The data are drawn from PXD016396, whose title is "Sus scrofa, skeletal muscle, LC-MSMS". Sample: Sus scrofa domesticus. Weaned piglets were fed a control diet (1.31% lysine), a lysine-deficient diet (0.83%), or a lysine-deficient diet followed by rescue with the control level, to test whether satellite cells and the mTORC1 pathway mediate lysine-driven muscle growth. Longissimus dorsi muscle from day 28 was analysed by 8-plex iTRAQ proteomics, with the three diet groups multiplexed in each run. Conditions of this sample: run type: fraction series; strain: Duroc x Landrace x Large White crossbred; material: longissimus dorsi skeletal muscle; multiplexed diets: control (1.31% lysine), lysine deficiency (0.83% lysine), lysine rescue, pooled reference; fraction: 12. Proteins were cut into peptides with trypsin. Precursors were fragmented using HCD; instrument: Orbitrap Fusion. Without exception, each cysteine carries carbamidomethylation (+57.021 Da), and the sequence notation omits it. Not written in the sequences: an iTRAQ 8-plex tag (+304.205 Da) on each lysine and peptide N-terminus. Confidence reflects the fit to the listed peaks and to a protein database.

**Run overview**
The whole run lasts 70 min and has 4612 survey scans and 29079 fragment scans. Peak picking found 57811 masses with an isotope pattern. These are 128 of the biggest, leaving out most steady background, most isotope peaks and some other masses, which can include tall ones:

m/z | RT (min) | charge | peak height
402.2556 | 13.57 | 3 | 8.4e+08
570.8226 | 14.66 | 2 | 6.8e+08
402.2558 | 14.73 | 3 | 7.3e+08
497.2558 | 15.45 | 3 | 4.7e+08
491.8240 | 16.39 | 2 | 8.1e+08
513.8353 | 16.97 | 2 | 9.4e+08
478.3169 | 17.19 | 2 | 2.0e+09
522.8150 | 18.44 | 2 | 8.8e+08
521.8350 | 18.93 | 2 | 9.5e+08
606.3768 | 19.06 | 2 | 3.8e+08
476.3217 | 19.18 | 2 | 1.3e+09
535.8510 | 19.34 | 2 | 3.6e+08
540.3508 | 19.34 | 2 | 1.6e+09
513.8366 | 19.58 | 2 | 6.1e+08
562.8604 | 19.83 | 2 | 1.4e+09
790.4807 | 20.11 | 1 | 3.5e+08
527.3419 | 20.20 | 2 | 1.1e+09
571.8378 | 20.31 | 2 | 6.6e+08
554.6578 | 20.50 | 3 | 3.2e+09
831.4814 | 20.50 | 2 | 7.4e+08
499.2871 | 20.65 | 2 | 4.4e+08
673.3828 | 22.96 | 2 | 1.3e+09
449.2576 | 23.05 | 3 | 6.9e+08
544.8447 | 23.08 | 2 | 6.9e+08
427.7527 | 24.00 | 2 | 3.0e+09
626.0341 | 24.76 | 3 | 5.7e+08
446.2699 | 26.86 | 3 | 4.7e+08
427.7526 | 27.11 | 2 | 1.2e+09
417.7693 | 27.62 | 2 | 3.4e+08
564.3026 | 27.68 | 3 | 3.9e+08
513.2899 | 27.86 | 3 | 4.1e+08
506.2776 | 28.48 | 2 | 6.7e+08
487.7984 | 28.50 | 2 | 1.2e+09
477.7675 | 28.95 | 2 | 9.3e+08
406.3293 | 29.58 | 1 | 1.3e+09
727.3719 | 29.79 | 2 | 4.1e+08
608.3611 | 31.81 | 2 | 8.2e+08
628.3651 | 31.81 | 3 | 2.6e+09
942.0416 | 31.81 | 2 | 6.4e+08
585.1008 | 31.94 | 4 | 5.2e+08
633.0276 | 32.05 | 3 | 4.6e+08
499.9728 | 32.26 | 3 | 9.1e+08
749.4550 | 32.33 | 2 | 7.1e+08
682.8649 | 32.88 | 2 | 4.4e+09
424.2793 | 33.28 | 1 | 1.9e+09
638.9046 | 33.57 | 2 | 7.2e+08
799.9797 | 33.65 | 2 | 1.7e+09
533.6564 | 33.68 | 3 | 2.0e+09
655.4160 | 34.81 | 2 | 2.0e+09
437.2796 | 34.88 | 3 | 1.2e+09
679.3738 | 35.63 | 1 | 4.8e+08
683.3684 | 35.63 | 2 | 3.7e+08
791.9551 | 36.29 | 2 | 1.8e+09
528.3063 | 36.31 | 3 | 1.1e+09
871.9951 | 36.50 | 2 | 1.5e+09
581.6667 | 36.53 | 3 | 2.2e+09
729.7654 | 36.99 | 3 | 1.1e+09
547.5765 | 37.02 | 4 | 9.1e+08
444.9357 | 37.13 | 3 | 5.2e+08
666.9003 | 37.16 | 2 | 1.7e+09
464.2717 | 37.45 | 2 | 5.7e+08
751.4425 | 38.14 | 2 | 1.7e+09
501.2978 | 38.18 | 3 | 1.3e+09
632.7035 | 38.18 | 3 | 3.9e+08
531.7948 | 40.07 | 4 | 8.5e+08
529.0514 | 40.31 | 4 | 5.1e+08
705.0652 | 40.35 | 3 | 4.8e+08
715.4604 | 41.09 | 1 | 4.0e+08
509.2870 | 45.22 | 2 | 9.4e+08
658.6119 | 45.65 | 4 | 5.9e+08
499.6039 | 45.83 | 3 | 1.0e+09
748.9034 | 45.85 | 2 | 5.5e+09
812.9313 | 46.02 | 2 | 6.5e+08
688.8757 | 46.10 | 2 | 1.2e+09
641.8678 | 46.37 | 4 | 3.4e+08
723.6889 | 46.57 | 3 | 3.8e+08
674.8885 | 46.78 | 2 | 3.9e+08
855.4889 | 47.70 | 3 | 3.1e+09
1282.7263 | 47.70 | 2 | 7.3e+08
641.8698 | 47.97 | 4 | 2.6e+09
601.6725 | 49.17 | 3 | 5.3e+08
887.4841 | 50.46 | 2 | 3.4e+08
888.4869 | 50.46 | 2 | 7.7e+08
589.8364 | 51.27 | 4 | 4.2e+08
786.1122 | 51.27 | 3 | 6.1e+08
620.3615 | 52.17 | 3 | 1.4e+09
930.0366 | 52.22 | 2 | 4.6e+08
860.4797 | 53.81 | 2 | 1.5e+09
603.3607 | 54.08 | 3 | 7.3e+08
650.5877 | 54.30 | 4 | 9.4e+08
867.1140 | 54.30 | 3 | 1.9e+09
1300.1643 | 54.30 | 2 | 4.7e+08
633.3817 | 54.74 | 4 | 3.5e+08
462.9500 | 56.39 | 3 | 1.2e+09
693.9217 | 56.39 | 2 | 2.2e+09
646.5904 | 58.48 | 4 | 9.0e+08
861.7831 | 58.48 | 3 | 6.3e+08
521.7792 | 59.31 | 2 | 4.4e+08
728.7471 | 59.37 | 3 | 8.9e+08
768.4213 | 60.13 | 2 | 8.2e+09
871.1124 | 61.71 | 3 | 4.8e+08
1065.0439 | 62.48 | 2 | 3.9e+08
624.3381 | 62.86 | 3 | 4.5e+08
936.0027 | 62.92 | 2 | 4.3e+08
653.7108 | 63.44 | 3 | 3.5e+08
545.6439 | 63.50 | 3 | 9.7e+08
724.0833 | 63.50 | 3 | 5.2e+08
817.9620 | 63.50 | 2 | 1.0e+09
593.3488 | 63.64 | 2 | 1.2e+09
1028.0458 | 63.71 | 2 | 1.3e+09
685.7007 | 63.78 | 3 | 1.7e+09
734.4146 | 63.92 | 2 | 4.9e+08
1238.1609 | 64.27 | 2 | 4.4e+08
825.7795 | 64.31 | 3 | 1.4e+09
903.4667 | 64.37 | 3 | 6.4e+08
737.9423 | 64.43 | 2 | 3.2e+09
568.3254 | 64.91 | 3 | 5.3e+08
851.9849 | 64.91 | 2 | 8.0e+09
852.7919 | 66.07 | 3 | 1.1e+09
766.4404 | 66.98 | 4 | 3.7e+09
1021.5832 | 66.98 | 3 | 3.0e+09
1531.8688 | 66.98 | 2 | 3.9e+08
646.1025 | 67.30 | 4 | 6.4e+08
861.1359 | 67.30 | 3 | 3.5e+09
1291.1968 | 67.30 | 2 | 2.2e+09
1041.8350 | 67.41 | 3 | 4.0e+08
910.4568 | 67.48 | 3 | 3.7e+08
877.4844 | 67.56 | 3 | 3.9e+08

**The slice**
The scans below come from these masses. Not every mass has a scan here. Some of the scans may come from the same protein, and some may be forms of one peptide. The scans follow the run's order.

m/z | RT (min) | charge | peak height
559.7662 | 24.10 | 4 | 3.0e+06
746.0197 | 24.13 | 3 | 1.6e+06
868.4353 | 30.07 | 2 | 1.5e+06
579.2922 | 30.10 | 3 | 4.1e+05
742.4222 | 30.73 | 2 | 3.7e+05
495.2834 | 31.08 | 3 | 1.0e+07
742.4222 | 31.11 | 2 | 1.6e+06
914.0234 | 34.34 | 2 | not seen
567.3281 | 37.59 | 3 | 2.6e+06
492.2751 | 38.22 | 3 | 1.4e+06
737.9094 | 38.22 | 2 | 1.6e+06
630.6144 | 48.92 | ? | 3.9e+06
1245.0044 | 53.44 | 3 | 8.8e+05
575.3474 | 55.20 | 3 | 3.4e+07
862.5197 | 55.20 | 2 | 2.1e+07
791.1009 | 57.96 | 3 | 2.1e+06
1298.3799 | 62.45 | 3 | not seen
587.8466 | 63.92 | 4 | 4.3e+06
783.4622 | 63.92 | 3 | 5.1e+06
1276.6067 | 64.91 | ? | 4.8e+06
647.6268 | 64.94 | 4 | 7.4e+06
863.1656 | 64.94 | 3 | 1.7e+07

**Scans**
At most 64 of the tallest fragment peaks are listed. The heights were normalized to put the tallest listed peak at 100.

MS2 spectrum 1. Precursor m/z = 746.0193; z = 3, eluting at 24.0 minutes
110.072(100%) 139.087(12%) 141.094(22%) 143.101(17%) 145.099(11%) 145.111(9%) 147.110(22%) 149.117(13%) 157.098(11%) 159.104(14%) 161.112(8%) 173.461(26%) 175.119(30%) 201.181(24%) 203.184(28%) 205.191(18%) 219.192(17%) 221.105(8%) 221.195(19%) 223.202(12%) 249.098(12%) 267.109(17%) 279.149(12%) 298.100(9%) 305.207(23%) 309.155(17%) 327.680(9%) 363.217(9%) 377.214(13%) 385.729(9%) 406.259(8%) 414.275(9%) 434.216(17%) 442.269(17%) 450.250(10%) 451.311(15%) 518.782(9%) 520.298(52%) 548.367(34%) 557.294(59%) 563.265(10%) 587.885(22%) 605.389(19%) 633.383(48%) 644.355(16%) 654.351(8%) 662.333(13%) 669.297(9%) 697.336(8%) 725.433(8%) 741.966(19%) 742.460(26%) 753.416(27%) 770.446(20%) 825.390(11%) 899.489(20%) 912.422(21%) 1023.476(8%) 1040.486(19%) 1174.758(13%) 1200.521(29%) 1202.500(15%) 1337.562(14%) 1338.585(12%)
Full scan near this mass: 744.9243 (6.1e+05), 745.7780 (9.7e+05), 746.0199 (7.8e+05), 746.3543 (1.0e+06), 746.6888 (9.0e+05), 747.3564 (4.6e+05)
Call: TNIHEHCQSYVEMQR, firm
From: SH3 and cysteine-rich domain-containing protein 3 (STAC3, A0A8D1XWY0)
Peak annotations:
110.072(100%)[imm(H)] 139.087(12%)[?] 141.094(22%)[?] 143.101(17%)[?] 145.099(11%)[?] 145.111(9%)[?] 147.110(22%)[?] 149.117(13%)[?] 157.098(11%)[?] 159.104(14%)[?] 161.112(8%)[?] 173.461(26%)[?] 175.119(30%)[y1] 201.181(24%)[?] 203.184(28%)[?] 205.191(18%)[?] 219.192(17%)[?] 221.105(8%)[?] 221.195(19%)[?] 223.202(12%)[?] 249.098(12%)[int. HE-H2O] 267.109(17%)[int. HE] 279.149(12%)[?] 298.100(9%)[?] 305.207(23%)[?] 309.155(17%)[?] 327.680(9%)[?] 363.217(9%)[?] 377.214(13%)[b4-NH3++] 385.729(9%)[b4++] 406.259(8%)[b1] 414.275(9%)[?] 434.216(17%)[y3] 442.269(17%)[?] 450.250(10%)[b5++] 451.311(15%)[?] 518.782(9%)[b6++] 520.298(52%)[b2] 548.367(34%)[?] 557.294(59%)[?] 563.265(10%)[y4] 587.885(22%)[?] 605.389(19%)[a3] 633.383(48%)[b3] 644.355(16%)[?] 654.351(8%)[?] 662.333(13%)[y5] 669.297(9%)[y10++] 697.336(8%)[b9-H2O++] 725.433(8%)[?] 741.966(19%)[?] 742.460(26%)[?] 753.416(27%)[b4-NH3] 770.446(20%)[b4] 825.390(11%)[y6] 899.489(20%)[b5] 912.422(21%)[y7] 1023.476(8%)[y8-NH3] 1040.486(19%)[y8] 1174.758(13%)[?] 1200.521(29%)[y9] 1202.500(15%)[?] 1337.562(14%)[y10] 1338.585(12%)[?]

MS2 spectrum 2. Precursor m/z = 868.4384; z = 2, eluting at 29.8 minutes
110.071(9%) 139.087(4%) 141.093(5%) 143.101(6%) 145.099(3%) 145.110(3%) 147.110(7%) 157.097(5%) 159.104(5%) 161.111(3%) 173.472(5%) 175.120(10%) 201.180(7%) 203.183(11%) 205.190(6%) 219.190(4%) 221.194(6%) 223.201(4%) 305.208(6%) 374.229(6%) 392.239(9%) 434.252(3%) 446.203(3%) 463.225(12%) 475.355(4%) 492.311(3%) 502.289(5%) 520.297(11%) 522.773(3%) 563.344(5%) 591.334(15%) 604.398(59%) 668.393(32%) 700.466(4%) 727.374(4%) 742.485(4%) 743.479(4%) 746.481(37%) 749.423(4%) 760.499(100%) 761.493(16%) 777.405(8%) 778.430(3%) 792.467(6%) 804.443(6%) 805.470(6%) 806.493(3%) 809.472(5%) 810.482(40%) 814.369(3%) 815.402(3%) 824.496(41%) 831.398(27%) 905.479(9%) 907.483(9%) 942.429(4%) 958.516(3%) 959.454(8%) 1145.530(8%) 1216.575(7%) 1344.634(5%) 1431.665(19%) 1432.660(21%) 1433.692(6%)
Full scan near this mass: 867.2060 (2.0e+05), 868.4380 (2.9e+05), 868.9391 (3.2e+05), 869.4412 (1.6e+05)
Call: SQAWQPAAEGSGSR, firm
From: Supervillin (SVIL, A0A8D1RTJ4)
Peak annotations:
110.071(9%)[?] 139.087(4%)[?] 141.093(5%)[?] 143.101(6%)[?] 145.099(3%)[?] 145.110(3%)[?] 147.110(7%)[?] 157.097(5%)[?] 159.104(5%)[?] 161.111(3%)[?] 173.472(5%)[?] 175.120(10%)[y1] 201.180(7%)[?] 203.183(11%)[?] 205.190(6%)[?] 219.190(4%)[?] 221.194(6%)[?] 223.201(4%)[?] 305.208(6%)[?] 374.229(6%)[?] 392.239(9%)[b1] 434.252(3%)[?] 446.203(3%)[y5-NH3] 463.225(12%)[y5] 475.355(4%)[?] 492.311(3%)[a2] 502.289(5%)[b2-H2O] 520.297(11%)[b2] 522.773(3%)[?] 563.344(5%)[a3] 591.334(15%)[b3] 604.398(59%)[?] 668.393(32%)[?] 700.466(4%)[?] 727.374(4%)[?] 742.485(4%)[?] 743.479(4%)[?] 746.481(37%)[?] 749.423(4%)[a4] 760.499(100%)[?] 761.493(16%)[?] 777.405(8%)[b4] 778.430(3%)[?] 792.467(6%)[?] 804.443(6%)[?] 805.470(6%)[?] 806.493(3%)[?] 809.472(5%)[?] 810.482(40%)[?] 814.369(3%)[y9-NH3] 815.402(3%)[?] 824.496(41%)[?] 831.398(27%)[y9] 905.479(9%)[b5] 907.483(9%)[?] 942.429(4%)[y10-NH3] 958.516(3%)[?] 959.454(8%)[y10] 1145.530(8%)[y11] 1216.575(7%)[y12] 1344.634(5%)[y13] 1431.665(19%)[?] 1432.660(21%)[?] 1433.692(6%)[?]

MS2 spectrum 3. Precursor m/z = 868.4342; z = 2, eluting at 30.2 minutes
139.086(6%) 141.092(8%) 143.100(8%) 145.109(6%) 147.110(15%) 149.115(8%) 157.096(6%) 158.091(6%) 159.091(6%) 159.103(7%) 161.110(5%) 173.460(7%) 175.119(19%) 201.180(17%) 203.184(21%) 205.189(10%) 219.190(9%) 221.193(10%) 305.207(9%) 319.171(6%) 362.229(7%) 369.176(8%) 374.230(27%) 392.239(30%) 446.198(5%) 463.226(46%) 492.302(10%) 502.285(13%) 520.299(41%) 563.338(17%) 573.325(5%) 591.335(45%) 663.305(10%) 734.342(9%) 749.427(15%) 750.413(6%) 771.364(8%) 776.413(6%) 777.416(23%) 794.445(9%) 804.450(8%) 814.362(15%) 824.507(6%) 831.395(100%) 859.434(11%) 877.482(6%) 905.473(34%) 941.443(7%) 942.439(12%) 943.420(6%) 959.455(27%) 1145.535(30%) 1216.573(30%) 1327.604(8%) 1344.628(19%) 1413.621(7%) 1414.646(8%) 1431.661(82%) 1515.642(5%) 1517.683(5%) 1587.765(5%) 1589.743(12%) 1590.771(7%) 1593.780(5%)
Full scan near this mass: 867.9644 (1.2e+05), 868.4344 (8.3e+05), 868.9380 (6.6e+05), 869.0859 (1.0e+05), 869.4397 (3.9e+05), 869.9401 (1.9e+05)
The same precursor as scan 2 and at about the same time. The peaks in common include that scan's b5, y1, y5, y9, y10, y11, y12 and y13.
Call: SQAWQPAAEGSGSR, firm
From: Supervillin (SVIL, A0A8D1RTJ4)
Peak annotations:
139.086(6%)[?] 141.092(8%)[?] 143.100(8%)[?] 145.109(6%)[?] 147.110(15%)[?] 149.115(8%)[?] 157.096(6%)[?] 158.091(6%)[y1-NH3] 159.091(6%)[imm(W)] 159.103(7%)[?] 161.110(5%)[?] 173.460(7%)[?] 175.119(19%)[y1] 201.180(17%)[?] 203.184(21%)[?] 205.189(10%)[?] 219.190(9%)[?] 221.193(10%)[?] 305.207(9%)[?] 319.171(6%)[y3] 362.229(7%)[?] 369.176(8%)[int. PAAE] 374.230(27%)[?] 392.239(30%)[b1] 446.198(5%)[y5-NH3] 463.226(46%)[y5] 492.302(10%)[a2] 502.285(13%)[b2-H2O] 520.299(41%)[b2] 563.338(17%)[a3] 573.325(5%)[b3-H2O] 591.335(45%)[b3] 663.305(10%)[y7] 734.342(9%)[y8] 749.427(15%)[a4] 750.413(6%)[?] 771.364(8%)[?] 776.413(6%)[?] 777.416(23%)[b4] 794.445(9%)[?] 804.450(8%)[?] 814.362(15%)[y9-NH3] 824.507(6%)[?] 831.395(100%)[y9] 859.434(11%)[p-H2O++] 877.482(6%)[a5] 905.473(34%)[b5] 941.443(7%)[y10-H2O] 942.439(12%)[y10-NH3] 943.420(6%)[?] 959.455(27%)[y10] 1145.535(30%)[y11] 1216.573(30%)[y12] 1327.604(8%)[y13-NH3] 1344.628(19%)[y13] 1413.621(7%)[?] 1414.646(8%)[?] 1431.661(82%)[?] 1515.642(5%)[?] 1517.683(5%)[?] 1587.765(5%)[?] 1589.743(12%)[?] 1590.771(7%)[?] 1593.780(5%)[?]

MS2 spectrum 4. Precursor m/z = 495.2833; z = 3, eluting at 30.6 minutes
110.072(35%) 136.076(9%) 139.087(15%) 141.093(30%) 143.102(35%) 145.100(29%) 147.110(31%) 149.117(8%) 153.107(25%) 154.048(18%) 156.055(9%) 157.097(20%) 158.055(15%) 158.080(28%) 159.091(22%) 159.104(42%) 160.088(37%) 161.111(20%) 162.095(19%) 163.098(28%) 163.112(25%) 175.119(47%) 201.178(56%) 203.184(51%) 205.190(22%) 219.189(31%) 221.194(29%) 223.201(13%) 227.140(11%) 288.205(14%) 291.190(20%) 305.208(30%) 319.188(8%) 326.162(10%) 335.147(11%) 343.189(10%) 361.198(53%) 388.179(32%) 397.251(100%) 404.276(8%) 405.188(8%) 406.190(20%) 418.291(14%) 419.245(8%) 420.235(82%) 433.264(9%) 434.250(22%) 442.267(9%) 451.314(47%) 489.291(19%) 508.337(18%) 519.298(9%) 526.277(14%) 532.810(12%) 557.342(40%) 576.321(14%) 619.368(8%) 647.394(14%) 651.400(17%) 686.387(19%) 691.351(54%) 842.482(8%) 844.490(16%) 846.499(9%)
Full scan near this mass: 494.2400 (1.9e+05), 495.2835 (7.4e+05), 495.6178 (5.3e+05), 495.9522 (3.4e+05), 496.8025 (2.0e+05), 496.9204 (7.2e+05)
Call: DVGDWRK, good
From: Troponin I, cardiac muscle (TNNI2, Q4JH15)
Peak annotations:
110.072(35%)[?] 136.076(9%)[?] 139.087(15%)[?] 141.093(30%)[?] 143.102(35%)[?] 145.100(29%)[?] 147.110(31%)[?] 149.117(8%)[?] 153.107(25%)[?] 154.048(18%)[?] 156.055(9%)[?] 157.097(20%)[?] 158.055(15%)[?] 158.080(28%)[?] 159.091(22%)[imm(W)] 159.104(42%)[?] 160.088(37%)[?] 161.111(20%)[?] 162.095(19%)[?] 163.098(28%)[?] 163.112(25%)[?] 175.119(47%)[?] 201.178(56%)[?] 203.184(51%)[?] 205.190(22%)[?] 219.189(31%)[?] 221.194(29%)[?] 223.201(13%)[?] 227.140(11%)[?] 288.205(14%)[?] 291.190(20%)[?] 305.208(30%)[whole tag] 319.188(8%)[?] 326.162(10%)[?] 335.147(11%)[?] 343.189(10%)[?] 361.198(53%)[?] 388.179(32%)[?] 397.251(100%)[y3++] 404.276(8%)[?] 405.188(8%)[?] 406.190(20%)[?] 418.291(14%)[?] 419.245(8%)[?] 420.235(82%)[b1] 433.264(9%)[?] 434.250(22%)[?] 442.267(9%)[?] 451.314(47%)[y1] 489.291(19%)[?] 508.337(18%)[?] 519.298(9%)[b2] 526.277(14%)[?] 532.810(12%)[y6++] 557.342(40%)[?] 576.321(14%)[b3] 619.368(8%)[?] 647.394(14%)[?] 651.400(17%)[?] 686.387(19%)[?] 691.351(54%)[b4] 842.482(8%)[?] 844.490(16%)[?] 846.499(9%)[?]

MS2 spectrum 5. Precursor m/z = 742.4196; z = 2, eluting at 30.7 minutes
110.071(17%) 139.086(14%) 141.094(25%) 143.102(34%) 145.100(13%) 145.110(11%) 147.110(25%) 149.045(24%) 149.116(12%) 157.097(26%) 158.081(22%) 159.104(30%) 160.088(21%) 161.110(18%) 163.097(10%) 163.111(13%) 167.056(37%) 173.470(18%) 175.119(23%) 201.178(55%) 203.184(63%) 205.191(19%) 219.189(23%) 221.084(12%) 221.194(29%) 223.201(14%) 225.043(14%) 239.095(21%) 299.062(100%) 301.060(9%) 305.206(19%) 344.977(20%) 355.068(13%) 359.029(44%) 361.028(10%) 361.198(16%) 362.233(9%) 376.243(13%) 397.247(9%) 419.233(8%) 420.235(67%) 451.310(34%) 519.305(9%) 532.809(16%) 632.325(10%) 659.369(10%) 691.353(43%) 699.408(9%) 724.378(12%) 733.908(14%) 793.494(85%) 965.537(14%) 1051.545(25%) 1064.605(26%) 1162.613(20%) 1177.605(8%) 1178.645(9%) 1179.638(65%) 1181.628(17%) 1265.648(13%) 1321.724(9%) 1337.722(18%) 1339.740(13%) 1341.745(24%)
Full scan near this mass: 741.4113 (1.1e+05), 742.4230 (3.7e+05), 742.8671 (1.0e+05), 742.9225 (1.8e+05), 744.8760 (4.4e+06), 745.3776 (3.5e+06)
Same neutral mass as scan 4, at another charge and at about the same time. Recurring here: scan 4's b1, b2, b4, y1 and y6++.
Call: DVGDWRK, good
From: Troponin I, cardiac muscle (TNNI2, Q4JH15)
Peak annotations:
110.071(17%)[?] 139.086(14%)[?] 141.094(25%)[?] 143.102(34%)[?] 145.100(13%)[?] 145.110(11%)[?] 147.110(25%)[?] 149.045(24%)[?] 149.116(12%)[?] 157.097(26%)[?] 158.081(22%)[?] 159.104(30%)[?] 160.088(21%)[?] 161.110(18%)[?] 163.097(10%)[?] 163.111(13%)[?] 167.056(37%)[?] 173.470(18%)[?] 175.119(23%)[?] 201.178(55%)[?] 203.184(63%)[?] 205.191(19%)[?] 219.189(23%)[?] 221.084(12%)[?] 221.194(29%)[?] 223.201(14%)[?] 225.043(14%)[?] 239.095(21%)[?] 299.062(100%)[?] 301.060(9%)[?] 305.206(19%)[?] 344.977(20%)[?] 355.068(13%)[?] 359.029(44%)[?] 361.028(10%)[?] 361.198(16%)[?] 362.233(9%)[?] 376.243(13%)[?] 397.247(9%)[?] 419.233(8%)[?] 420.235(67%)[b1] 451.310(34%)[y1] 519.305(9%)[b2] 532.809(16%)[y6++] 632.325(10%)[?] 659.369(10%)[?] 691.353(43%)[b4] 699.408(9%)[?] 724.378(12%)[?] 733.908(14%)[p-NH3++] 793.494(85%)[y3] 965.537(14%)[y5] 1051.545(25%)[?] 1064.605(26%)[y6] 1162.613(20%)[?] 1177.605(8%)[?] 1178.645(9%)[?] 1179.638(65%)[?] 1181.628(17%)[?] 1265.648(13%)[?] 1321.724(9%)[?] 1337.722(18%)[?] 1339.740(13%)[?] 1341.745(24%)[?]

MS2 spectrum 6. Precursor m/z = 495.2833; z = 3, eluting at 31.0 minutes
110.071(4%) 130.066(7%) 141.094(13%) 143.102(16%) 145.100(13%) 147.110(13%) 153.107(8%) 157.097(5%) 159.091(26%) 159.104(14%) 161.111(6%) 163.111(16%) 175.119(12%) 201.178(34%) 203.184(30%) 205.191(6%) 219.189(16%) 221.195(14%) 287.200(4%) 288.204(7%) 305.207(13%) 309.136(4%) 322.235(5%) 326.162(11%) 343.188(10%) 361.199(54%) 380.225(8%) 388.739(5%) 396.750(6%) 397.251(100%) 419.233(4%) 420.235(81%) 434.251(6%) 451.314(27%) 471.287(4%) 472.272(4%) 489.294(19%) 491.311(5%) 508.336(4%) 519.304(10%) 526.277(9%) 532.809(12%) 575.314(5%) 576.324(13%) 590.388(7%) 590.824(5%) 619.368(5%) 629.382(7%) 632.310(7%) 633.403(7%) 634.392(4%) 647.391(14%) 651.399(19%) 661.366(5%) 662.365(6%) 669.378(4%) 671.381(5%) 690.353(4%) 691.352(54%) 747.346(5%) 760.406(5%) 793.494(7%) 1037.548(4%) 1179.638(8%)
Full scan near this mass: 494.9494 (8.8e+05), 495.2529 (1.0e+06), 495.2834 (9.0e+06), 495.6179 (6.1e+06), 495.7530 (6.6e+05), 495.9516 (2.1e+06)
The same precursor as scan 4 and at about the same time. The peaks in common include scan 4's b1, b2, b3, b4, y1, y3++ and y6++.
Call: DVGDWRK, good
From: Troponin I, cardiac muscle (TNNI2, Q4JH15)
Peak annotations:
110.071(4%)[?] 130.066(7%)[?] 141.094(13%)[?] 143.102(16%)[?] 145.100(13%)[?] 147.110(13%)[?] 153.107(8%)[?] 157.097(5%)[int. VG] 159.091(26%)[imm(W)] 159.104(14%)[?] 161.111(6%)[?] 163.111(16%)[?] 175.119(12%)[?] 201.178(34%)[?] 203.184(30%)[?] 205.191(6%)[?] 219.189(16%)[?] 221.195(14%)[?] 287.200(4%)[?] 288.204(7%)[?] 305.207(13%)[?] 309.136(4%)[?] 322.235(5%)[?] 326.162(11%)[?] 343.188(10%)[?] 361.199(54%)[?] 380.225(8%)[?] 388.739(5%)[y3-NH3++] 396.750(6%)[?] 397.251(100%)[y3++] 419.233(4%)[?] 420.235(81%)[b1] 434.251(6%)[?] 451.314(27%)[y1] 471.287(4%)[?] 472.272(4%)[?] 489.294(19%)[?] 491.311(5%)[a2] 508.336(4%)[?] 519.304(10%)[b2] 526.277(9%)[?] 532.809(12%)[y6++] 575.314(5%)[?] 576.324(13%)[b3] 590.388(7%)[y2-NH3] 590.824(5%)[?] 619.368(5%)[?] 629.382(7%)[?] 632.310(7%)[?] 633.403(7%)[?] 634.392(4%)[?] 647.391(14%)[?] 651.399(19%)[?] 661.366(5%)[?] 662.365(6%)[?] 669.378(4%)[?] 671.381(5%)[?] 690.353(4%)[?] 691.352(54%)[b4] 747.346(5%)[?] 760.406(5%)[?] 793.494(7%)[y3] 1037.548(4%)[?] 1179.638(8%)[?]

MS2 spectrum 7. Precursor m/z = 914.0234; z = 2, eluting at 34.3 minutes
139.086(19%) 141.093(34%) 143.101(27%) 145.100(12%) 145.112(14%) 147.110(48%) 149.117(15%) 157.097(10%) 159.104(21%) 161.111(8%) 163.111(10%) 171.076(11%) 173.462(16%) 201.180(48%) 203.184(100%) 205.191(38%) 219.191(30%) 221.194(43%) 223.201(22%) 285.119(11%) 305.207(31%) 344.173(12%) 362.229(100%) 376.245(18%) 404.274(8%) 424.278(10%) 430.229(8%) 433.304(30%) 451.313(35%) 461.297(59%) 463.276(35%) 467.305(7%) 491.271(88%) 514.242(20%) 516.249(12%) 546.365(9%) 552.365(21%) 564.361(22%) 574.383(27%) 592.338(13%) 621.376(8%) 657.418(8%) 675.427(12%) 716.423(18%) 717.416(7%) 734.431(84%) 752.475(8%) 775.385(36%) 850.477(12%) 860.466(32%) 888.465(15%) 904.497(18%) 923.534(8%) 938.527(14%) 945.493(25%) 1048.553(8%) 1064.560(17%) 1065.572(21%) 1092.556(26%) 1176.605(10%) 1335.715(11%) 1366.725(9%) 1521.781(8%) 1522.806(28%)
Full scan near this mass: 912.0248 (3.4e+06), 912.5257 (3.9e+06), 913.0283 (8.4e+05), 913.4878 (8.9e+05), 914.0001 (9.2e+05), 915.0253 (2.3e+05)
Call: GVLTGGDSGQVTK, firm
From: Supervillin (SVIL, A0A8D1RTJ4)
Peak annotations:
139.086(19%)[?] 141.093(34%)[?] 143.101(27%)[?] 145.100(12%)[?] 145.112(14%)[?] 147.110(48%)[?] 149.117(15%)[?] 157.097(10%)[?] 159.104(21%)[?] 161.111(8%)[?] 163.111(10%)[?] 171.076(11%)[?] 173.462(16%)[?] 201.180(48%)[?] 203.184(100%)[?] 205.191(38%)[?] 219.191(30%)[?] 221.194(43%)[?] 223.201(22%)[?] 285.119(11%)[?] 305.207(31%)[whole tag] 344.173(12%)[?] 362.229(100%)[b1] 376.245(18%)[?] 404.274(8%)[?] 424.278(10%)[?] 430.229(8%)[?] 433.304(30%)[a2] 451.313(35%)[y1] 461.297(59%)[b2] 463.276(35%)[?] 467.305(7%)[?] 491.271(88%)[?] 514.242(20%)[?] 516.249(12%)[?] 546.365(9%)[?] 552.365(21%)[y2] 564.361(22%)[?] 574.383(27%)[b3] 592.338(13%)[?] 621.376(8%)[?] 657.418(8%)[b4-H2O] 675.427(12%)[b4] 716.423(18%)[?] 717.416(7%)[?] 734.431(84%)[?] 752.475(8%)[?] 775.385(36%)[?] 850.477(12%)[?] 860.466(32%)[?] 888.465(15%)[?] 904.497(18%)[b7] 923.534(8%)[y6] 938.527(14%)[?] 945.493(25%)[?] 1048.553(8%)[b9] 1064.560(17%)[?] 1065.572(21%)[?] 1092.556(26%)[?] 1176.605(10%)[b10] 1335.715(11%)[?] 1366.725(9%)[y11] 1521.781(8%)[?] 1522.806(28%)[?]

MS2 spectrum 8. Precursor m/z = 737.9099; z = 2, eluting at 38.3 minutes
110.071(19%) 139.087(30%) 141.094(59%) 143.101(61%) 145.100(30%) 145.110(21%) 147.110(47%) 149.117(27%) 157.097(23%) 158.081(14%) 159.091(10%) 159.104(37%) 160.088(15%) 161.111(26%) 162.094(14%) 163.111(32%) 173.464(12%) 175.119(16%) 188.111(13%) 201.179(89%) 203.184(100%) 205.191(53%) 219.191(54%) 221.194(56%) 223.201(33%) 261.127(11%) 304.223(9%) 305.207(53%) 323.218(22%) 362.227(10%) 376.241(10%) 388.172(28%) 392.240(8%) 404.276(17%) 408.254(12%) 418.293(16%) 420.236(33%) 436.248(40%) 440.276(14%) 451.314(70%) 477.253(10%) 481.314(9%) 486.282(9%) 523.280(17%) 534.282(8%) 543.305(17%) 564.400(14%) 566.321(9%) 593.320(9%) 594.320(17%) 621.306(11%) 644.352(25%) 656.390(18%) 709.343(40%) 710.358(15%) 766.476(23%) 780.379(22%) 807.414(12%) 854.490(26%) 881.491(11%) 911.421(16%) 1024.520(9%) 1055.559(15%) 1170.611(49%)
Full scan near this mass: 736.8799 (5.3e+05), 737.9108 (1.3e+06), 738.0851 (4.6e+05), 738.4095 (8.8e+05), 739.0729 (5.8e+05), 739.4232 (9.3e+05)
Call: MSADAMLK, firm
From: Troponin I, cardiac muscle (TNNI2, Q4JH15)
Peak annotations:
110.071(19%)[?] 139.087(30%)[?] 141.094(59%)[?] 143.101(61%)[?] 145.100(30%)[?] 145.110(21%)[?] 147.110(47%)[?] 149.117(27%)[?] 157.097(23%)[?] 158.081(14%)[?] 159.091(10%)[?] 159.104(37%)[?] 160.088(15%)[?] 161.111(26%)[?] 162.094(14%)[?] 163.111(32%)[?] 173.464(12%)[?] 175.119(16%)[?] 188.111(13%)[?] 201.179(89%)[?] 203.184(100%)[?] 205.191(53%)[?] 219.191(54%)[?] 221.194(56%)[?] 223.201(33%)[?] 261.127(11%)[?] 304.223(9%)[?] 305.207(53%)[?] 323.218(22%)[?] 362.227(10%)[?] 376.241(10%)[?] 388.172(28%)[?] 392.240(8%)[?] 404.276(17%)[?] 408.254(12%)[a1] 418.293(16%)[?] 420.236(33%)[?] 436.248(40%)[b1] 440.276(14%)[?] 451.314(70%)[y1] 477.253(10%)[?] 481.314(9%)[?] 486.282(9%)[?] 523.280(17%)[b2] 534.282(8%)[?] 543.305(17%)[?] 564.400(14%)[y2] 566.321(9%)[a3] 593.320(9%)[?] 594.320(17%)[b3] 621.306(11%)[?] 644.352(25%)[?] 656.390(18%)[?] 709.343(40%)[b4] 710.358(15%)[?] 766.476(23%)[y4] 780.379(22%)[b5] 807.414(12%)[?] 854.490(26%)[?] 881.491(11%)[y5] 911.421(16%)[b6] 1024.520(9%)[b7] 1055.559(15%)[?] 1170.611(49%)[?]

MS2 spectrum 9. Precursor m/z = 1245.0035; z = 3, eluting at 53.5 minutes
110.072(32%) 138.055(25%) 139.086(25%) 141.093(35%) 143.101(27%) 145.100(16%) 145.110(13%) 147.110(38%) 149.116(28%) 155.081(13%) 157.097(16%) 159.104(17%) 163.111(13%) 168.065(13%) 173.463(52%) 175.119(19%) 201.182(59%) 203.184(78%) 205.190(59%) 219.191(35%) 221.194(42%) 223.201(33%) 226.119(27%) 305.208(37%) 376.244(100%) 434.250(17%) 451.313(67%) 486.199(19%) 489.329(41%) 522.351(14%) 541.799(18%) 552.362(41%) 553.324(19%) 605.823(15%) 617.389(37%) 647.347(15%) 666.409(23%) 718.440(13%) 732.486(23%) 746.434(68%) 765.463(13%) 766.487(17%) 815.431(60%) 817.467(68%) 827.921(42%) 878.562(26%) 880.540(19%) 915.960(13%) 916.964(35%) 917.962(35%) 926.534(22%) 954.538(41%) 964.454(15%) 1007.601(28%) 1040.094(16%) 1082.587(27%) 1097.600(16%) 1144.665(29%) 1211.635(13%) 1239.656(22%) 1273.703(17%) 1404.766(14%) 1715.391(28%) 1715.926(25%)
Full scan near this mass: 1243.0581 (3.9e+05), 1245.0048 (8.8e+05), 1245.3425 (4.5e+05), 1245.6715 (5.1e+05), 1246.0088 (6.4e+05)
Call: unassigned

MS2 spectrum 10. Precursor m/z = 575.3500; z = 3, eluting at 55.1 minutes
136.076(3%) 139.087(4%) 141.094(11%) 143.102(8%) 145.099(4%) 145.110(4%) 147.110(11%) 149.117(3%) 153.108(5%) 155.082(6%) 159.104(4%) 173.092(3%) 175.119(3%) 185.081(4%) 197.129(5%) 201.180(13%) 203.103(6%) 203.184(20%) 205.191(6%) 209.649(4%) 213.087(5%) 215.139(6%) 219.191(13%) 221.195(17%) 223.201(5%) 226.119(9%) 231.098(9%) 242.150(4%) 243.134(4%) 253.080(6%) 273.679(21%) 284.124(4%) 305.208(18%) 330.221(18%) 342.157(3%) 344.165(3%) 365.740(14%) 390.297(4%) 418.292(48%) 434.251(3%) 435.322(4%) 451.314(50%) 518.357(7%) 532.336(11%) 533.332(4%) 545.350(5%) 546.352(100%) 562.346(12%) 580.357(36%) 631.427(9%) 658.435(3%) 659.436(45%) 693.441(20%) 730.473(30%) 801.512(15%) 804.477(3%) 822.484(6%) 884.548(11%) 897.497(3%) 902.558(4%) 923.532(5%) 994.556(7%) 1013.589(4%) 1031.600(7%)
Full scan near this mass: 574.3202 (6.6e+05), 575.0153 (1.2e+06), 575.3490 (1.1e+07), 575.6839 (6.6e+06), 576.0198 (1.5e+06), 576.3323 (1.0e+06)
Call: LQIAATELEK, firm
From: Troponin I, cardiac muscle (TNNI2, Q4JH15)
Peak annotations:
136.076(3%)[?] 139.087(4%)[?] 141.094(11%)[?] 143.102(8%)[?] 145.099(4%)[?] 145.110(4%)[?] 147.110(11%)[?] 149.117(3%)[?] 153.108(5%)[?] 155.082(6%)[int. AT-H2O] 159.104(4%)[?] 173.092(3%)[int. AT] 175.119(3%)[?] 185.081(4%)[?] 197.129(5%)[?] 201.180(13%)[?] 203.103(6%)[int. TE-CO] 203.184(20%)[?] 205.191(6%)[?] 209.649(4%)[?] 213.087(5%)[int. TE-H2O] 215.139(6%)[int. EL-CO] 219.191(13%)[?] 221.195(17%)[?] 223.201(5%)[?] 226.119(9%)[?] 231.098(9%)[int. TE] 242.150(4%)[int. QI] 243.134(4%)[int. EL] 253.080(6%)[?] 273.679(21%)[?] 284.124(4%)[?] 305.208(18%)[?] 330.221(18%)[?] 342.157(3%)[?] 344.165(3%)[?] 365.740(14%)[?] 390.297(4%)[a1] 418.292(48%)[b1] 434.251(3%)[?] 435.322(4%)[?] 451.314(50%)[y1] 518.357(7%)[a2] 532.336(11%)[?] 533.332(4%)[?] 545.350(5%)[?] 546.352(100%)[b2] 562.346(12%)[y2-H2O] 580.357(36%)[y2] 631.427(9%)[?] 658.435(3%)[?] 659.436(45%)[b3] 693.441(20%)[y3] 730.473(30%)[b4] 801.512(15%)[b5] 804.477(3%)[y4-H2O] 822.484(6%)[y4] 884.548(11%)[b6-H2O] 897.497(3%)[?] 902.558(4%)[b6] 923.532(5%)[y5] 994.556(7%)[y6] 1013.589(4%)[b7-H2O] 1031.600(7%)[b7]

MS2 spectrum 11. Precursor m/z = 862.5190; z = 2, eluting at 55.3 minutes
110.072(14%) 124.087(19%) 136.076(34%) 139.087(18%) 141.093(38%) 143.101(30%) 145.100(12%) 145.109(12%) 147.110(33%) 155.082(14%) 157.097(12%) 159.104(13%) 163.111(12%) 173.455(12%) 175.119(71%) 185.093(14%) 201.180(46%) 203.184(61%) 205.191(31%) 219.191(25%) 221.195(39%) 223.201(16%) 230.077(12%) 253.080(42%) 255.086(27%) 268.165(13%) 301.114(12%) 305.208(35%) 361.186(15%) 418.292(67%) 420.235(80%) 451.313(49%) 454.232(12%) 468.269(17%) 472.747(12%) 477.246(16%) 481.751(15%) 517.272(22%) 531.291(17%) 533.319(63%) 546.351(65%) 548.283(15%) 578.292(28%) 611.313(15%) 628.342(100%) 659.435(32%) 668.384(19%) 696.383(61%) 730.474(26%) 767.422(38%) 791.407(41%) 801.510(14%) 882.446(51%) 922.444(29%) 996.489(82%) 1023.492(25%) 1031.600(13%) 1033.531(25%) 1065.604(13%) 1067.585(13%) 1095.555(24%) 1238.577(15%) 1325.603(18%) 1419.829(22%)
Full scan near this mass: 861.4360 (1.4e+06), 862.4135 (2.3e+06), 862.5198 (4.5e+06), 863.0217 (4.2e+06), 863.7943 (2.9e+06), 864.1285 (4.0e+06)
The same neutral mass as scan 10, at another charge and at about the same time. Shared peaks include scan 10's b1, b2, b3, b4, b5, b7 and y1.
Call: LQIAATELEK, good
From: Troponin I, cardiac muscle (TNNI2, Q4JH15)
Peak annotations:
110.072(14%)[?] 124.087(19%)[?] 136.076(34%)[?] 139.087(18%)[?] 141.093(38%)[?] 143.101(30%)[?] 145.100(12%)[?] 145.109(12%)[?] 147.110(33%)[?] 155.082(14%)[?] 157.097(12%)[?] 159.104(13%)[?] 163.111(12%)[?] 173.455(12%)[?] 175.119(71%)[?] 185.093(14%)[?] 201.180(46%)[?] 203.184(61%)[?] 205.191(31%)[?] 219.191(25%)[?] 221.195(39%)[?] 223.201(16%)[?] 230.077(12%)[?] 253.080(42%)[?] 255.086(27%)[?] 268.165(13%)[?] 301.114(12%)[?] 305.208(35%)[?] 361.186(15%)[?] 418.292(67%)[b1] 420.235(80%)[?] 451.313(49%)[y1] 454.232(12%)[?] 468.269(17%)[?] 472.747(12%)[?] 477.246(16%)[?] 481.751(15%)[?] 517.272(22%)[?] 531.291(17%)[?] 533.319(63%)[?] 546.351(65%)[b2] 548.283(15%)[?] 578.292(28%)[?] 611.313(15%)[?] 628.342(100%)[?] 659.435(32%)[b3] 668.384(19%)[?] 696.383(61%)[?] 730.474(26%)[b4] 767.422(38%)[?] 791.407(41%)[?] 801.510(14%)[b5] 882.446(51%)[?] 922.444(29%)[?] 996.489(82%)[?] 1023.492(25%)[?] 1031.600(13%)[b7] 1033.531(25%)[?] 1065.604(13%)[y7] 1067.585(13%)[?] 1095.555(24%)[?] 1238.577(15%)[?] 1325.603(18%)[?] 1419.829(22%)[?]

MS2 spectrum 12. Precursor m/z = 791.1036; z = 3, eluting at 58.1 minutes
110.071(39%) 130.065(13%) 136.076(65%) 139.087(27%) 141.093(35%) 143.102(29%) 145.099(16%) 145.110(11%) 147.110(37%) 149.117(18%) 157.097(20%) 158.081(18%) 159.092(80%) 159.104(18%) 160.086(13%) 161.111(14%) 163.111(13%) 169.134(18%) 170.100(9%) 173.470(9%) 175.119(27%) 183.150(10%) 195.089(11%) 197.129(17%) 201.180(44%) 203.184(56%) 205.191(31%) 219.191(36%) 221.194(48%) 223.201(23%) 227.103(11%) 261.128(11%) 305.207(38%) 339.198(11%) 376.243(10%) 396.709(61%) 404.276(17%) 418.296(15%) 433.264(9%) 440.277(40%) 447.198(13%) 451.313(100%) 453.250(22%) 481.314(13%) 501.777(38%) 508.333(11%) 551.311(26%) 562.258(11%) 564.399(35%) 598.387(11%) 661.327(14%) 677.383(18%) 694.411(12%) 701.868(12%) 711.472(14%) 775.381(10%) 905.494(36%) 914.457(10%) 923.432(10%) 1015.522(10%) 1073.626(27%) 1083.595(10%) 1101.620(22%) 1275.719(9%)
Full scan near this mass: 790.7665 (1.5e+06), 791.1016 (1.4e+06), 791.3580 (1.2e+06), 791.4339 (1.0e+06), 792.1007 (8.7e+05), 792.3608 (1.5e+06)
Call: RTDDIPVWDQEFLK at M+1, firm
From: S-phase kinase-associated protein 1 (SKP1, A0A8D1KG90)
Peak annotations:
110.071(39%)[?] 130.065(13%)[?] 136.076(65%)[?] 139.087(27%)[?] 141.093(35%)[?] 143.102(29%)[?] 145.099(16%)[?] 145.110(11%)[?] 147.110(37%)[?] 149.117(18%)[?] 157.097(20%)[?] 158.081(18%)[?] 159.092(80%)[imm(W)] 159.104(18%)[?] 160.086(13%)[?] 161.111(14%)[?] 163.111(13%)[?] 169.134(18%)[?] 170.100(9%)[?] 173.470(9%)[?] 175.119(27%)[?] 183.150(10%)[?] 195.089(11%)[?] 197.129(17%)[?] 201.180(44%)[?] 203.184(56%)[?] 205.191(31%)[?] 219.191(36%)[?] 221.194(48%)[?] 223.201(23%)[?] 227.103(11%)[?] 261.128(11%)[?] 305.207(38%)[?] 339.198(11%)[b3++] 376.243(10%)[?] 396.709(61%)[b4++] 404.276(17%)[?] 418.296(15%)[?] 433.264(9%)[?] 440.277(40%)[?] 447.198(13%)[?] 451.313(100%)[y1] 453.250(22%)[b5++] 481.314(13%)[?] 501.777(38%)[b6++] 508.333(11%)[?] 551.311(26%)[b7++] 562.258(11%)[?] 564.399(35%)[y2] 598.387(11%)[?] 661.327(14%)[?] 677.383(18%)[b3] 694.411(12%)[?] 701.868(12%)[b9++] 711.472(14%)[y3] 775.381(10%)[b4-NH3] 905.494(36%)[b5] 914.457(10%)[?] 923.432(10%)[?] 1015.522(10%)[?] 1073.626(27%)[a7] 1083.595(10%)[y6] 1101.620(22%)[b7] 1275.719(9%)[?]

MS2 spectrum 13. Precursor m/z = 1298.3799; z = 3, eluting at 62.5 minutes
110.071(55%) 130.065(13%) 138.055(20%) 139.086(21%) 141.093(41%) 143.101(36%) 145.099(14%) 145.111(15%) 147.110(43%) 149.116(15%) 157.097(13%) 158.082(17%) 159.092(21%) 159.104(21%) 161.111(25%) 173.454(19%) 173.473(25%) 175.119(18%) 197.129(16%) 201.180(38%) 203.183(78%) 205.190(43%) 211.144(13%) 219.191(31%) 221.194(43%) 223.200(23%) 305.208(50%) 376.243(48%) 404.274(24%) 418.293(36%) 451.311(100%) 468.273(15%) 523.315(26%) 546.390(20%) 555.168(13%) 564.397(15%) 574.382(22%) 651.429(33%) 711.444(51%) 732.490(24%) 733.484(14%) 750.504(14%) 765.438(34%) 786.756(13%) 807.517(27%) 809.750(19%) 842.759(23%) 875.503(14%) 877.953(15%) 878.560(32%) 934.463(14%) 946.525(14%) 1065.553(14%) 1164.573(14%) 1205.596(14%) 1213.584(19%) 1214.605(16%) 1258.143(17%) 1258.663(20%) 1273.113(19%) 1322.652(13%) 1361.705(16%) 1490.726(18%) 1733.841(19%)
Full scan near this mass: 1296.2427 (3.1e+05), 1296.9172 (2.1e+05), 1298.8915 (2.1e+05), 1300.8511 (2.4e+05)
Call: no reliable match

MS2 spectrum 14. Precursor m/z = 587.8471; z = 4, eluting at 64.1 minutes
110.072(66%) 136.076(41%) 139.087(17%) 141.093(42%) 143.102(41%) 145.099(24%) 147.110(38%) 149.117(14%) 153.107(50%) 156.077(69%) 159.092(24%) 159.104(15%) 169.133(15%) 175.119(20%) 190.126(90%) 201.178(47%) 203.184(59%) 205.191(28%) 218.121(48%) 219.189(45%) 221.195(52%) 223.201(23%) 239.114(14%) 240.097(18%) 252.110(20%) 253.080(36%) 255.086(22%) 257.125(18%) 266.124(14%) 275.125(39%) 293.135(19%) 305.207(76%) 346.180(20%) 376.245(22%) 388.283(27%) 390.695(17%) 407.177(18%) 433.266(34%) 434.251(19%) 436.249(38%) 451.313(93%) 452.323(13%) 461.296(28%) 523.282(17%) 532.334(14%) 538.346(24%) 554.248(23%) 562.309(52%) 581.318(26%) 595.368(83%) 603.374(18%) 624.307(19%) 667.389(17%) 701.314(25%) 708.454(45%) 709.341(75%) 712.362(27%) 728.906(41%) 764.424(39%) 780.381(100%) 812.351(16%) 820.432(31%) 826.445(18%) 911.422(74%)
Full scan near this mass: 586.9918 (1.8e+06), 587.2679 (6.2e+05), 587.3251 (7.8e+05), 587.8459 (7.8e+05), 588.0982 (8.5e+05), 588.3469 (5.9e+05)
Compared with scan 8, the neutral mass is about 873.55 Da heavier. The peaks in common include scan 8's b1, b2, b4, b5, b6 and y1.
Call: MSADAMLKALLGSK, firm
From: Troponin I, cardiac muscle (TNNI2, Q4JH15)
Peak annotations:
110.072(66%)[?] 136.076(41%)[?] 139.087(17%)[?] 141.093(42%)[?] 143.102(41%)[?] 145.099(24%)[?] 147.110(38%)[?] 149.117(14%)[?] 153.107(50%)[?] 156.077(69%)[?] 159.092(24%)[?] 159.104(15%)[?] 169.133(15%)[?] 175.119(20%)[?] 190.126(90%)[?] 201.178(47%)[?] 203.184(59%)[?] 205.191(28%)[?] 218.121(48%)[?] 219.189(45%)[?] 221.195(52%)[?] 223.201(23%)[?] 239.114(14%)[?] 240.097(18%)[?] 252.110(20%)[?] 253.080(36%)[?] 255.086(22%)[?] 257.125(18%)[?] 266.124(14%)[?] 275.125(39%)[?] 293.135(19%)[?] 305.207(76%)[?] 346.180(20%)[?] 376.245(22%)[?] 388.283(27%)[?] 390.695(17%)[?] 407.177(18%)[?] 433.266(34%)[?] 434.251(19%)[?] 436.249(38%)[b1] 451.313(93%)[y1] 452.323(13%)[?] 461.296(28%)[?] 523.282(17%)[b2] 532.334(14%)[?] 538.346(24%)[y2] 554.248(23%)[?] 562.309(52%)[?] 581.318(26%)[?] 595.368(83%)[y3] 603.374(18%)[?] 624.307(19%)[?] 667.389(17%)[?] 701.314(25%)[?] 708.454(45%)[y4] 709.341(75%)[b4] 712.362(27%)[?] 728.906(41%)[b8++] 764.424(39%)[b9++] 780.381(100%)[b5] 812.351(16%)[?] 820.432(31%)[?] 826.445(18%)[?] 911.422(74%)[b6]

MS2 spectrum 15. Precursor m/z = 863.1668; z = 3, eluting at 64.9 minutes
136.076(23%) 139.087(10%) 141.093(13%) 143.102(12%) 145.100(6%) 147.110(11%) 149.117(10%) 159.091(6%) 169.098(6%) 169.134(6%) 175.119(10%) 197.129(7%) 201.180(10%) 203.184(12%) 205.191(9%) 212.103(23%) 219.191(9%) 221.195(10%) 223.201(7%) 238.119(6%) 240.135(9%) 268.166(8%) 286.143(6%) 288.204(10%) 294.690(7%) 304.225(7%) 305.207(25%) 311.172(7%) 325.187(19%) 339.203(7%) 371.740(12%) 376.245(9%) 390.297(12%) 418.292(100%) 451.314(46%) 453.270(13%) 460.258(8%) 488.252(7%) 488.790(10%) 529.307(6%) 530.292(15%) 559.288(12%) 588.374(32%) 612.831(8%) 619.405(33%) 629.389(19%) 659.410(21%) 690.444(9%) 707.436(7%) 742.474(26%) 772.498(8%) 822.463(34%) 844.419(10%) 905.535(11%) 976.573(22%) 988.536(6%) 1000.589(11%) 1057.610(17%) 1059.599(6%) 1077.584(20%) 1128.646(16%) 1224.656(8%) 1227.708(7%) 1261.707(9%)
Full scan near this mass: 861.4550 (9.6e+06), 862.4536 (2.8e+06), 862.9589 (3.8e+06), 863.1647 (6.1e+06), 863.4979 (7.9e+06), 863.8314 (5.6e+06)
Call: IPNIYAIGDVVAGPMLAHK, firm
From: Dihydrolipoyl dehydrogenase, mitochondrial (DLD, P09623)
Peak annotations:
136.076(23%)[imm(Y)] 139.087(10%)[?] 141.093(13%)[?] 143.102(12%)[?] 145.100(6%)[?] 147.110(11%)[?] 149.117(10%)[?] 159.091(6%)[?] 169.098(6%)[?] 169.134(6%)[?] 175.119(10%)[?] 197.129(7%)[?] 201.180(10%)[?] 203.184(12%)[?] 205.191(9%)[?] 212.103(23%)[int. PN] 219.191(9%)[?] 221.195(10%)[?] 223.201(7%)[?] 238.119(6%)[?] 240.135(9%)[?] 268.166(8%)[?] 286.143(6%)[?] 288.204(10%)[?] 294.690(7%)[y2++] 304.225(7%)[?] 305.207(25%)[?] 311.172(7%)[?] 325.187(19%)[int. PNI] 339.203(7%)[?] 371.740(12%)[?] 376.245(9%)[?] 390.297(12%)[a1] 418.292(100%)[b1] 451.314(46%)[y1] 453.270(13%)[?] 460.258(8%)[?] 488.252(7%)[int. PNIY] 488.790(10%)[?] 529.307(6%)[y7++] 530.292(15%)[?] 559.288(12%)[int. PNIYA] 588.374(32%)[y2] 612.831(8%)[?] 619.405(33%)[?] 629.389(19%)[b3] 659.410(21%)[y3] 690.444(9%)[?] 707.436(7%)[?] 742.474(26%)[b4] 772.498(8%)[y4] 822.463(34%)[?] 844.419(10%)[?] 905.535(11%)[b5] 976.573(22%)[b6] 988.536(6%)[?] 1000.589(11%)[y6] 1057.610(17%)[y7] 1059.599(6%)[?] 1077.584(20%)[?] 1128.646(16%)[y8] 1224.656(8%)[?] 1227.708(7%)[y9] 1261.707(9%)[b9]

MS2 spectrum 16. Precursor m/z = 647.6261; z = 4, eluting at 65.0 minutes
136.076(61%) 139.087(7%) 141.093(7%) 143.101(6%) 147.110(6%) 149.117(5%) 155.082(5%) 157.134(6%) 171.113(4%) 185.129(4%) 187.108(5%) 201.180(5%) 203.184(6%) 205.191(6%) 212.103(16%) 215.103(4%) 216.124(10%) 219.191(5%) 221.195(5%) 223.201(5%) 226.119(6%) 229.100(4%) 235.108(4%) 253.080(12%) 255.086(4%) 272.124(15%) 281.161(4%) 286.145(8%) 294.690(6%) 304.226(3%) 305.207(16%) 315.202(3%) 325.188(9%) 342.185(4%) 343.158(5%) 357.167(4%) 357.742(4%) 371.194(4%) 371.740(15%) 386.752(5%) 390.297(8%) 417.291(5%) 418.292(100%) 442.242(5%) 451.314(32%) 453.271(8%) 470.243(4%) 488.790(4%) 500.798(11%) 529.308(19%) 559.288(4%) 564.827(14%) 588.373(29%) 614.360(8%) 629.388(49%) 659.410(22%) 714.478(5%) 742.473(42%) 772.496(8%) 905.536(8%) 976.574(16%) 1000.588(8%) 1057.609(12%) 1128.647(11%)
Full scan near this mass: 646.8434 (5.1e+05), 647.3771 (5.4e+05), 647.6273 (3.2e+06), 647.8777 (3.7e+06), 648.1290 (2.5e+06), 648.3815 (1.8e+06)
Same neutral mass as scan 15, at another charge and at about the same time. Recurring here: scan 15's y2, y2++, y3, y4, y6, y7, y7++ and y8.
Call: IPNIYAIGDVVAGPMLAHK, firm
From: Dihydrolipoyl dehydrogenase, mitochondrial (DLD, P09623)
Peak annotations:
136.076(61%)[imm(Y)] 139.087(7%)[?] 141.093(7%)[?] 143.101(6%)[?] 147.110(6%)[?] 149.117(5%)[?] 155.082(5%)[int. GP] 157.134(6%)[int. AI-CO] 171.113(4%)[int. IG] 185.129(4%)[int. AI] 187.108(5%)[int. DV-CO] 201.180(5%)[?] 203.184(6%)[?] 205.191(6%)[?] 212.103(16%)[int. PN] 215.103(4%)[int. DV] 216.124(10%)[?] 219.191(5%)[?] 221.195(5%)[?] 223.201(5%)[?] 226.119(6%)[int. AGP] 229.100(4%)[int. PM] 235.108(4%)[int. YA] 253.080(12%)[?] 255.086(4%)[?] 272.124(15%)[int. GDV] 281.161(4%)[?] 286.145(8%)[?] 294.690(6%)[y2++] 304.226(3%)[?] 305.207(16%)[?] 315.202(3%)[?] 325.188(9%)[int. PNI] 342.185(4%)[int. PML] 343.158(5%)[?] 357.167(4%)[?] 357.742(4%)[?] 371.194(4%)[int. GDVV] 371.740(15%)[?] 386.752(5%)[y4++] 390.297(8%)[a1] 417.291(5%)[?] 418.292(100%)[b1] 442.242(5%)[?] 451.314(32%)[y1] 453.271(8%)[?] 470.243(4%)[?] 488.790(4%)[?] 500.798(11%)[y6++] 529.308(19%)[y7++] 559.288(4%)[int. PNIYA] 564.827(14%)[y8++] 588.373(29%)[y2] 614.360(8%)[y9++] 629.388(49%)[b3] 659.410(22%)[y3] 714.478(5%)[a4] 742.473(42%)[b4] 772.496(8%)[y4] 905.536(8%)[b5] 976.574(16%)[b6] 1000.588(8%)[y6] 1057.609(12%)[y7] 1128.647(11%)[y8]

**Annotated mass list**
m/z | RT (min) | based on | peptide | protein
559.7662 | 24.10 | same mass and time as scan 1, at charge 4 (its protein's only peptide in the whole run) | TNIHEHCQSYVEMQR | STAC3 (rests on one peptide)
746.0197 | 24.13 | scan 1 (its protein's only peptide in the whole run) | TNIHEHCQSYVEMQR | STAC3 (rests on one peptide)
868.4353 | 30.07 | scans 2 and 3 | SQAWQPAAEGSGSR | SVIL
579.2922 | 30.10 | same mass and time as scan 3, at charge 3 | SQAWQPAAEGSGSR | SVIL
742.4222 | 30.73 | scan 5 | DVGDWRK | TNNI2
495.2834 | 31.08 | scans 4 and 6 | DVGDWRK | TNNI2
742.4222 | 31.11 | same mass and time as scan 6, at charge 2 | DVGDWRK | TNNI2
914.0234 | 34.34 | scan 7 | GVLTGGDSGQVTK | SVIL
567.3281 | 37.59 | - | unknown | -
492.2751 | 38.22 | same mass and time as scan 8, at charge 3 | MSADAMLK | TNNI2
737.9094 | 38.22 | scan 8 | MSADAMLK | TNNI2
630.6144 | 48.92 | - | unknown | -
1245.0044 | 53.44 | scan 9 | unknown | -
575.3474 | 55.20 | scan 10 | LQIAATELEK | TNNI2
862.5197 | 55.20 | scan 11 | LQIAATELEK | TNNI2
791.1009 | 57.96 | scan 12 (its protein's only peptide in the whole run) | RTDDIPVWDQEFLK at M+1 | SKP1 (rests on one peptide)
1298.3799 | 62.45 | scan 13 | unknown | -
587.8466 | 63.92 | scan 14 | MSADAMLKALLGSK | TNNI2
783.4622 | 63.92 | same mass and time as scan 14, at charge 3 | MSADAMLKALLGSK | TNNI2
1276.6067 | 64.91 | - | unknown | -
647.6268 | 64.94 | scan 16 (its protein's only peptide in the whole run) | IPNIYAIGDVVAGPMLAHK | DLD (rests on one peptide)
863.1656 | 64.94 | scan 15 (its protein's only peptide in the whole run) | IPNIYAIGDVVAGPMLAHK | DLD (rests on one peptide)

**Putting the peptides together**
- Scans 2, 3 and 7: 2 peptides of Supervillin (SVIL, A0A8D1RTJ4). These scans cover residues 937-950 and 963-975 of its 2242 residues.
- Scans 4, 5, 6, 8, 10, 11 and 14: 4 peptides of Troponin I, cardiac muscle (TNNI2, Q4JH15). These scans cover residues 23-32, 117-130 and 157-163 of its 182 residues.